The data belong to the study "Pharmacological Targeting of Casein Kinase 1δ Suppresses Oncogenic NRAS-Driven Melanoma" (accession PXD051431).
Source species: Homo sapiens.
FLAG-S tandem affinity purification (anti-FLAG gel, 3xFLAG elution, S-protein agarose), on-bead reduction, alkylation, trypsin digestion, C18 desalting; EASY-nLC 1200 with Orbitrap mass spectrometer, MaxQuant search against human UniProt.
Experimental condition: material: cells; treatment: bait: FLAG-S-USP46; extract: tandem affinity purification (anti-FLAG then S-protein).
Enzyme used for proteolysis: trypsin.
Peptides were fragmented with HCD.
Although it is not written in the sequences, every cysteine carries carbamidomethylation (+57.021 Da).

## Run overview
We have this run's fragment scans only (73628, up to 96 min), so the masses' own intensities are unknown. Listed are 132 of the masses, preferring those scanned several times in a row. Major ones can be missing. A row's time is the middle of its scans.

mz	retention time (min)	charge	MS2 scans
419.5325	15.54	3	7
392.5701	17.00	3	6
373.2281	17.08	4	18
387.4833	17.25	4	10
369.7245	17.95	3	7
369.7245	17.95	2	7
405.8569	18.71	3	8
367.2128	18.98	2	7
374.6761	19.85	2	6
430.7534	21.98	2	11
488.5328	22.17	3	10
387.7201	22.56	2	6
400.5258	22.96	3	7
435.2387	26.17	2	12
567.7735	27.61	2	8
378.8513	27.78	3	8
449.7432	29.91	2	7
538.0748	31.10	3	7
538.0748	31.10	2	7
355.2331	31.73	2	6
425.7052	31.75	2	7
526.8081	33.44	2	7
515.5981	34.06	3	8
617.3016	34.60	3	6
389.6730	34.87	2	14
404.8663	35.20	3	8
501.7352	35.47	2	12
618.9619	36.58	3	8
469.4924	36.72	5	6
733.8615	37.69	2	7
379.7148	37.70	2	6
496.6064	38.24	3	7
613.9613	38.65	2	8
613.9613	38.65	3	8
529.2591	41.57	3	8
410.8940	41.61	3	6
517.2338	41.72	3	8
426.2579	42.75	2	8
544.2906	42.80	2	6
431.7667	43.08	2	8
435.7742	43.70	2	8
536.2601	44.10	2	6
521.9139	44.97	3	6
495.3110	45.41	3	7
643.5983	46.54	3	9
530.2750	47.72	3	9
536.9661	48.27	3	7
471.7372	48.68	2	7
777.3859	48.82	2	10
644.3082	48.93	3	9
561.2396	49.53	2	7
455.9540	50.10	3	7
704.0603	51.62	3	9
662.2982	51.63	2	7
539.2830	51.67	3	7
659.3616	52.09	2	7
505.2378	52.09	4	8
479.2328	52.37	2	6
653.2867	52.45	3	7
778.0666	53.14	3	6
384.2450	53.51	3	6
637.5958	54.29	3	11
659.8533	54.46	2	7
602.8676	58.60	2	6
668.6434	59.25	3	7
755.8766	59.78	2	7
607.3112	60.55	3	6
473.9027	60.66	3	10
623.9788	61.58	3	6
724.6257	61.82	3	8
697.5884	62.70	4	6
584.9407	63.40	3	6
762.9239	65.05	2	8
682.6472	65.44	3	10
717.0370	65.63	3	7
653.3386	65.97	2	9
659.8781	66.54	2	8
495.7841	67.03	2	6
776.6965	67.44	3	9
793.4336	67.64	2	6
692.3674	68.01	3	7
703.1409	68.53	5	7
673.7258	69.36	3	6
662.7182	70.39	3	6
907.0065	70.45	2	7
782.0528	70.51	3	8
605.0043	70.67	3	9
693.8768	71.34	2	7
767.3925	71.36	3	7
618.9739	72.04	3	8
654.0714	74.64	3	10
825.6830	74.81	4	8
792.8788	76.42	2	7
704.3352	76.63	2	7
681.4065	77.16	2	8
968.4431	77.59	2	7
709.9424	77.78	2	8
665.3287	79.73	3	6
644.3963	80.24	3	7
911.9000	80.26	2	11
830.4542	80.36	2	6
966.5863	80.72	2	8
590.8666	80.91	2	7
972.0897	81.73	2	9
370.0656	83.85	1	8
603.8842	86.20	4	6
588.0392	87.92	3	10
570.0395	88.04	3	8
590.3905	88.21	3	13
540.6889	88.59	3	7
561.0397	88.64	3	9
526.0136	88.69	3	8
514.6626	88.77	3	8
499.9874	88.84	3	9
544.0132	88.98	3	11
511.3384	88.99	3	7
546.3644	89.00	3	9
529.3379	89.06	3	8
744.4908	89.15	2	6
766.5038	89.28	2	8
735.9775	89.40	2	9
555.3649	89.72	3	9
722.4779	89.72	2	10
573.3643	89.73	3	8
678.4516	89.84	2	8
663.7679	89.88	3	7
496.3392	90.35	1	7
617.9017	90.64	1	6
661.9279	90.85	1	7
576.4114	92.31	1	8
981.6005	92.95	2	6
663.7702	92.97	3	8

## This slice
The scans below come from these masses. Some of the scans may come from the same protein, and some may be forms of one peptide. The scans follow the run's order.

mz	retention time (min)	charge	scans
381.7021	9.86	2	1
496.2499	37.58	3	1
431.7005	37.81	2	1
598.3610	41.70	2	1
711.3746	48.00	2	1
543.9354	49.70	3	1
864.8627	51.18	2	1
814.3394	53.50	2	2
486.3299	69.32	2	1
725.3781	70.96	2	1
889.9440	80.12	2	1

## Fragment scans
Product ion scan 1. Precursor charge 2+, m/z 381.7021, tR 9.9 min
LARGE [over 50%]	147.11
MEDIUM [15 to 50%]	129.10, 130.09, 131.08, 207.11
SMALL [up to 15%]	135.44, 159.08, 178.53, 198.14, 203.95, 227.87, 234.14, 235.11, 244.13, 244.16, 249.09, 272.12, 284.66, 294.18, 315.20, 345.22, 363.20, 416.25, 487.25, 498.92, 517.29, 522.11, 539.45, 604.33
Peak labels:
y1 +K: 147.11
y2 +P: 244.16
y3 +A: 315.20
y4 +T: 416.25
y5 +T: 517.29
y6 +S: 604.33
b2 +SA: 159.08
y1-H2O: 129.10
y1-NH3: 130.09
a2: 131.08
Interpretation: SASTTAPK - 99%
Source protein: WD repeat-containing protein 11 (WDR11, Q9BZH6)

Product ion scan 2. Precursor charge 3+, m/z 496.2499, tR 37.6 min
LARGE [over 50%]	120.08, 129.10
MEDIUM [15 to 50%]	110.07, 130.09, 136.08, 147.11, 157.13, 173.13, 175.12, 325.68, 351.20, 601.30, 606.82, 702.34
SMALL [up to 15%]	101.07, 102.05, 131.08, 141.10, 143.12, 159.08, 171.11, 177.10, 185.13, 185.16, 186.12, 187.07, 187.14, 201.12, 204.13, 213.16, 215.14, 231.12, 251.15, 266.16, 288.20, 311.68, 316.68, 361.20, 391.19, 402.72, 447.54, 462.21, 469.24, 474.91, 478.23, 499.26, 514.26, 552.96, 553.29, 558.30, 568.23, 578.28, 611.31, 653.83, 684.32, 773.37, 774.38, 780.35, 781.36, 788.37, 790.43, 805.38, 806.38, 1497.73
Peak labels:
y1 +K: 147.11
y2 +G: 204.13
y3 +F: 351.20
y4 +Y: 514.26
y5 +S: 601.30
y6 +T: 702.34
y7 +A: 773.37
b2 +KH: 266.16
y1-H2O: 129.10
y1-NH3: 130.09
y2-H2O: 186.12
b9-H2O^2+: 478.23
p-CH4SO^3+: 474.91
immonium H: 110.07
immonium F: 120.08
immonium Y: 136.08
Interpretation: KHLTSM[+15.9949]ATSYFGK - 99%
Source protein: Golgi apparatus membrane protein TVP23 homolog B (TVP23B, Q9NYZ1) (or a close relative)

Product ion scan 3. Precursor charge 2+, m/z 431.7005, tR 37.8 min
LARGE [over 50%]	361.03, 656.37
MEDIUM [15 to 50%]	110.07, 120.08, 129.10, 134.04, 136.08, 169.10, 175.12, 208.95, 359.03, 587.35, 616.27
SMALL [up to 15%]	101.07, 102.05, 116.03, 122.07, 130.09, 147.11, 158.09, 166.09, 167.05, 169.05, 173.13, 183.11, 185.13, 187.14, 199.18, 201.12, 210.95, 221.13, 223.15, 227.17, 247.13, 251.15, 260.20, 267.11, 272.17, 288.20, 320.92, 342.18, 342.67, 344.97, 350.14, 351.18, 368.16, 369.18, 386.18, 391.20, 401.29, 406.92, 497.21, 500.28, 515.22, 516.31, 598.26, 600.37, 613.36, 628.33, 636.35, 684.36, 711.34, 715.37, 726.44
Peak labels:
y1 +D: 134.04
y2 +L: 247.13
b3 +TFH: 386.18
b4 +E: 515.22
b5 +T: 616.27
y1-H2O: 116.03
b4-H2O: 497.21
b5-H2O: 598.26
b6-H2O: 711.34
a2: 221.13
int HET-H2O: 350.14
int HET: 368.16
immonium E: 102.05
immonium H: 110.07
immonium F: 120.08
Interpretation: TFHETLD - 90%
Source protein: CD81 antigen (CD81, P60033)

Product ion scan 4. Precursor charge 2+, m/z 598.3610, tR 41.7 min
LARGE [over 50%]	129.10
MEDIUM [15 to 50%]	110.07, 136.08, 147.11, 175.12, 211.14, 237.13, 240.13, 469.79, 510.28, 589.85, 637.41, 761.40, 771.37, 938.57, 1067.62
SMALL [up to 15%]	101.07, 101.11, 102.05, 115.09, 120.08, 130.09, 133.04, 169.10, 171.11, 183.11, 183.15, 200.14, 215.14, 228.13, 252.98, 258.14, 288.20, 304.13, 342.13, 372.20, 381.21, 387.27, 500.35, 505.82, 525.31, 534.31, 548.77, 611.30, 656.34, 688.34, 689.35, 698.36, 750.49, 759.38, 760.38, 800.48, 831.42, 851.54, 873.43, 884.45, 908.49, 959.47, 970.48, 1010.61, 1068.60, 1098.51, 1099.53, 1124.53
Peak labels:
y1 +R: 175.12
y2 +L: 288.20
y3 +V: 387.27
y4 +L: 500.35
y5 +H: 637.41
y6 +L: 750.49
y7 +T: 851.54
y8 +S: 938.57
y8^2+: 469.79
y9 +E: 1067.62
y9^2+: 534.31
b2 +KE: 258.14
y9-H2O^2+: 525.31
b2-H2O: 240.13
a1: 101.11
p-NH3^2+: 589.85
immonium E: 102.05
immonium H: 110.07
Interpretation: KESTLHLVLR - 99%
Source protein: Ubiquitin-ribosomal protein eS31 fusion protein (RPS27A, P62979) (or a close relative)

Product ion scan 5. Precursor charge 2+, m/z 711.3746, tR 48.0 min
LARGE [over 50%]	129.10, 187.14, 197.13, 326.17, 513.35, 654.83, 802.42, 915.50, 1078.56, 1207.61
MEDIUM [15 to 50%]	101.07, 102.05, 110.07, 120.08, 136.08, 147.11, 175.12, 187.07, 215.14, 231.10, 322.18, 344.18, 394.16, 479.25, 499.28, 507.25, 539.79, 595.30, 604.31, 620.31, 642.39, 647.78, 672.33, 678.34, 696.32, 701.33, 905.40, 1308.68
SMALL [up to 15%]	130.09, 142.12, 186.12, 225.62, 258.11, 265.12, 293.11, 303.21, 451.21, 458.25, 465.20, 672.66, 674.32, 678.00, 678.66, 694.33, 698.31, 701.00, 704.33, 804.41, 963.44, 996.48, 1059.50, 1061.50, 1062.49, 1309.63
Peak labels:
y1 +K: 147.11
y2 +R: 303.21
y4 +PL: 513.35
y5 +E: 642.39
y6 +C: 802.42
y7 +L: 915.50
y7^2+: 458.25
y8 +Y: 1078.56
y8^2+: 539.79
y9 +E: 1207.61
y9^2+: 604.31
y10 +T: 1308.68
y10^2+: 654.83
b2 +IT: 215.14
b3 +E: 344.18
b4 +Y: 507.25
y1-H2O: 129.10
y1-NH3: 130.09
y9-H2O^2+: 595.30
b2-H2O: 197.13
b3-H2O: 326.17
a2: 187.14
a4: 479.25
int TE: 231.10
int EY-CO: 265.12
int EY: 293.11
int TEY: 394.16
immonium E: 102.05
immonium Y: 136.08
Interpretation: ITEYLCEPLRK - 99%
Source protein: AP-2 complex subunit beta (AP2B1, P63010) (or a close relative)

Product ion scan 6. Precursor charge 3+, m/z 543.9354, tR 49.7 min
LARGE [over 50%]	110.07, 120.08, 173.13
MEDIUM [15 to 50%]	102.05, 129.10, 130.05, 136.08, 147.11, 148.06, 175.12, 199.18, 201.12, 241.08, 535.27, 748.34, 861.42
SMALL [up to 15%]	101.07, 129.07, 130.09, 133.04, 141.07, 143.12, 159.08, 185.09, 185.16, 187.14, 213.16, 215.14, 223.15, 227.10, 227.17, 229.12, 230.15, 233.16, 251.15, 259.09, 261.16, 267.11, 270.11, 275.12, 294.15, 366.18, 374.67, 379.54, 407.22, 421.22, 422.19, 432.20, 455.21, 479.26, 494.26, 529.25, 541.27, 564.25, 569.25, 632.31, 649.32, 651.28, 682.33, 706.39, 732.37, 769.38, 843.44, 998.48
Peak labels:
y1 +R: 175.12
y4 +TCQ: 564.25
y5 +S: 651.28
y6 +P: 748.34
y6^2+: 374.67
y7 +I: 861.42
y8 +H: 998.48
b2 +SL: 201.12
b5 +FFH: 632.31
b6 +H: 769.38
a2: 173.13
int PS: 185.09
int HI-CO: 223.15
int LF-CO: 233.16
int HI: 251.15
int LF: 261.16
int HH: 275.12
int FHH: 422.19
int FFH: 432.20
int FHHI: 535.27
immonium Q: 101.07
immonium H: 110.07
immonium F: 120.08
immonium C(cam): 133.04
Interpretation: SLFFHHIPSTCQR - 99%
Source protein: Thiamine transporter 1 (SLC19A2, O60779)

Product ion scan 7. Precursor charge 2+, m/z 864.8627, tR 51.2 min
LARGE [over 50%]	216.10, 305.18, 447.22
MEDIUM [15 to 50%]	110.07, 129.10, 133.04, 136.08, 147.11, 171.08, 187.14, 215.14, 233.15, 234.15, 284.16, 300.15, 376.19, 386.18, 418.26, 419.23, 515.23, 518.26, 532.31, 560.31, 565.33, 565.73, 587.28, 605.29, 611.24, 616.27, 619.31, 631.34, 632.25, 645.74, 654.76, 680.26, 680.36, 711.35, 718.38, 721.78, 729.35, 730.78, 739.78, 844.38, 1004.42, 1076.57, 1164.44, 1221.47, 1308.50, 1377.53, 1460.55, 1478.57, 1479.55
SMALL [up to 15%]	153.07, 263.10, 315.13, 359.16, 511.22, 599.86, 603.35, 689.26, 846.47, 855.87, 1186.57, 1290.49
Relative to scan 3, the neutral mass is about 866.32 Da heavier. The peaks in common include that scan's b3, b4 and b5.
Peak labels:
y2 +LT: 233.15
b3 +TFH: 386.18
b4 +E: 515.23
b5 +T: 616.27
b6 +L: 729.35
b7 +D: 844.38
b8 +C: 1004.42
b9 +C: 1164.44
b10 +G: 1221.47
b10^2+: 611.24
b11 +S: 1308.50
b11^2+: 654.76
y2-H2O: 215.14
b6-H2O: 711.35
b11-H2O: 1290.49
b11-H2O^2+: 645.74
b12-H2O: 1377.53
b12-H2O^2+: 689.26
b13-H2O: 1478.57
b13-H2O^2+: 739.78
p-H2O^2+: 855.87
immonium H: 110.07
immonium C(cam): 133.04
Interpretation: TFHETLDCCGSSTLT - 99%
Source protein: CD81 antigen (CD81, P60033)

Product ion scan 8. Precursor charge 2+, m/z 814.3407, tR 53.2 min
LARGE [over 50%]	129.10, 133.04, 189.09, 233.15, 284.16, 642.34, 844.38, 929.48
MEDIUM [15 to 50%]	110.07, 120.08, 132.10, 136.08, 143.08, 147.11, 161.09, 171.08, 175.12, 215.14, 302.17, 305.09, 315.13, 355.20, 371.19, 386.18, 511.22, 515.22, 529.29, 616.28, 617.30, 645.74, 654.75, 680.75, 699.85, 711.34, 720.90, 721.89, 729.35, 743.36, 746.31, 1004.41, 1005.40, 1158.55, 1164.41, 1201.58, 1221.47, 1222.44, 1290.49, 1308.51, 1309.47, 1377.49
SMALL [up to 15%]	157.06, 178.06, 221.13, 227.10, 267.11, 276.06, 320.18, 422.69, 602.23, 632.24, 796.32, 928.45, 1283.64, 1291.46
Against scan 7, the neutral mass is about 101.04 Da lighter. The peaks in common include that scan's b3, b4, b5, b6, b7, b8, b10 and b11^2+. Moved by the same mass: scan 7's y2 to 132.10 (y1 here).
Peak labels:
y1 +L: 132.10
y2 +T: 233.15
y3 +S: 320.18
b3 +TFH: 386.18
b4 +E: 515.22
b5 +T: 616.28
b6 +L: 729.35
b7 +D: 844.38
b7^2+: 422.69
b8 +C: 1004.41
b10 +CG: 1221.47
b11^2+ +S: 654.75
y2-H2O: 215.14
y3-H2O: 302.17
b6-H2O: 711.34
b10-H2O^2+: 602.23
b11-H2O: 1290.49
b11-H2O^2+: 645.74
a2: 221.13
int CGS: 305.09
immonium H: 110.07
immonium F: 120.08
immonium C(cam): 133.04
Interpretation: TFHETLDCCGSSTL - 99%
Source protein: CD81 antigen (CD81, P60033)

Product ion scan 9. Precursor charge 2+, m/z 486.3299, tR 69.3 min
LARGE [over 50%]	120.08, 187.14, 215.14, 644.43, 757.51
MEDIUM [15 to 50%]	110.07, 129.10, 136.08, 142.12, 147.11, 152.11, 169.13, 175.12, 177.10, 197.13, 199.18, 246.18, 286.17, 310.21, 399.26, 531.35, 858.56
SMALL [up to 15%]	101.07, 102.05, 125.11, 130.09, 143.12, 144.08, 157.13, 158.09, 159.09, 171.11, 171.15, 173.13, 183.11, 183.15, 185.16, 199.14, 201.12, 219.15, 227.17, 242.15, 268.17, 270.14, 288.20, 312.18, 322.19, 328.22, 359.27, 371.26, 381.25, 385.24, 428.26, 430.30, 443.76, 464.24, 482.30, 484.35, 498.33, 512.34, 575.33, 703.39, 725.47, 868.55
Peak labels:
y1 +K: 147.11
y2 +V: 246.18
y3 +I: 359.27
y4 +A: 430.30
y5 +T: 531.35
y6 +L: 644.43
y7 +L: 757.51
y8 +T: 858.56
b2 +LT: 215.14
b3 +L: 328.22
y1-H2O: 129.10
y1-NH3: 130.09
b2-H2O: 197.13
b3-H2O: 310.21
a2: 187.14
int LL-CO: 199.18
int LL: 227.17
int LTA-H2O: 268.17
int LTA: 286.17
int TAIV: 385.24
int LLTA: 399.26
Interpretation: LTLLTAIVK - 99%
Source protein: AP-2 complex subunit beta (AP2B1, P63010)

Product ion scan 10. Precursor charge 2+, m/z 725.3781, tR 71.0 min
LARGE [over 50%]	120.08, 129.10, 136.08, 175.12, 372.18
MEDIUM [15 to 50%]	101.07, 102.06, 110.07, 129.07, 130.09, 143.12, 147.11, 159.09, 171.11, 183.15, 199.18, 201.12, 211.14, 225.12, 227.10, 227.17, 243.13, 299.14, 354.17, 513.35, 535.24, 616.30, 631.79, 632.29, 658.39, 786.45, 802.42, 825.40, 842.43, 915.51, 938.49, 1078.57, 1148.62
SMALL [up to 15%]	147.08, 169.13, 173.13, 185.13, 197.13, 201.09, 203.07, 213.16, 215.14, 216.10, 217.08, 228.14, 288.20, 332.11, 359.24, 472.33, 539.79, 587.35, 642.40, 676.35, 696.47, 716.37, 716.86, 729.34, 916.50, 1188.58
Relative to scan 5, this peptide measures about 28.01 Da heavier. The peaks in common include scan 5's y1, y4, y5, y6, y7, y8 and y8^2+. Shifted by that mass: that scan's b4 to 535.24.
Peak labels:
y1 +K: 147.11
y4 +PLR: 513.35
y5 +E: 642.40
y6 +C: 802.42
y7 +L: 915.51
y8 +Y: 1078.57
y8^2+: 539.79
b2 +[+27.9949]-IT: 243.13
b3 +E: 372.18
b4 +Y: 535.24
y1-H2O: 129.10
y1-NH3: 130.09
b2-H2O: 225.12
b3-H2O: 354.17
a2: 215.14
p-H2O^2+: 716.37
p-NH3^2+: 716.86
immonium E: 102.06
immonium Y: 136.08
Interpretation: [+27.9949]-ITEYLCEPLRK - 85%
Source protein: AP-2 complex subunit beta (AP2B1, P63010) (or a close relative)

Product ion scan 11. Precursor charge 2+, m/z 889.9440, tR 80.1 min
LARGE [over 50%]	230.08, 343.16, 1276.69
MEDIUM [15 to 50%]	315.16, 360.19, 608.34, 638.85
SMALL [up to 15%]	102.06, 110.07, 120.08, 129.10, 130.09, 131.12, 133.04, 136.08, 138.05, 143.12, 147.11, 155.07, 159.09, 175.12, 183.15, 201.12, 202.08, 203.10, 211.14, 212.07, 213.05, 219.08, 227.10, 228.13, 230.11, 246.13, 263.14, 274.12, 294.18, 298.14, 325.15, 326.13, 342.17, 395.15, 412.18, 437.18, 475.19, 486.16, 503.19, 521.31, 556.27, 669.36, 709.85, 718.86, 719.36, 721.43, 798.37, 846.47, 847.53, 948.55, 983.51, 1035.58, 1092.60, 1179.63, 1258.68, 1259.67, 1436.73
Peak labels:
y1 +K: 147.11
y2 +F: 294.18
y4 +NL: 521.31
y5 +S: 608.34
y6 +I: 721.43
y8 +NI: 948.55
y9 +S: 1035.58
y10 +G: 1092.60
y11 +S: 1179.63
y12 +P: 1276.69
y12^2+: 638.85
y13 +C: 1436.73
y13^2+: 718.86
b2 +NN[+0.9840]: 230.08
b3 +L: 343.16
b4 +C: 503.19
y1-H2O: 129.10
y1-NH3: 130.09
y12-H2O: 1258.68
y12-NH3: 1259.67
y13-H2O^2+: 709.85
b2-H2O: 212.07
b2-NH3: 213.05
b3-H2O: 325.15
b3-NH3: 326.13
b4-NH3: 486.16
a2: 202.08
a3: 315.16
a4: 475.19
int IS: 201.12
int NI: 228.13
int LC-CO: 246.13
int LC: 274.12
int PSGSNI: 556.27
immonium F: 120.08
immonium C(cam): 133.04
y13^2+ isotope: 719.36
Interpretation: NN[+0.9840]LCPSGSNIISNLFK - 80%; else N[+0.9840]NLCPSGSNIISNLFK - 15%
Localization is not certain.
Source protein: CD81 antigen (CD81, P60033)

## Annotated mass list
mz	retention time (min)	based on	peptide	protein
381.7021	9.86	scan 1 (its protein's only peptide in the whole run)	SASTTAPK	WDR11 (rests on one peptide)
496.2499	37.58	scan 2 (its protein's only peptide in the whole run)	KHLTSM[+15.9949]ATSYFGK	TVP23B (or a close relative) (rests on one peptide)
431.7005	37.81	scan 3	TFHETLD	CD81
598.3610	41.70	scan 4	KESTLHLVLR	RPS27A (or a close relative)
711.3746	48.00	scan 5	ITEYLCEPLRK	AP2B1 (or a close relative)
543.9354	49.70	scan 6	SLFFHHIPSTCQR	SLC19A2
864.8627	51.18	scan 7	TFHETLDCCGSSTLT	CD81
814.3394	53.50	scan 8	TFHETLDCCGSSTL	CD81
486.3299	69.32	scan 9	LTLLTAIVK	AP2B1
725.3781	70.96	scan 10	[+27.9949]-ITEYLCEPLRK	AP2B1 (or a close relative)
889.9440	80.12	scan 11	NN[+0.9840]LCPSGSNIISNLFK (site uncertain)	CD81

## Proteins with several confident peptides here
- Scans 3, 7, 8 and 11: 4 peptides of CD81 antigen (CD81, P60033). These scans cover residues 149-163 and 172-187 of its 236 residues.
- Scans 5, 9 and 10: 2 peptides of AP-2 complex subunit beta (AP2B1, P63010). These scans cover residues 118-128 and 482-490 of its 937 residues. 1 of the peptides could also come from a close relative.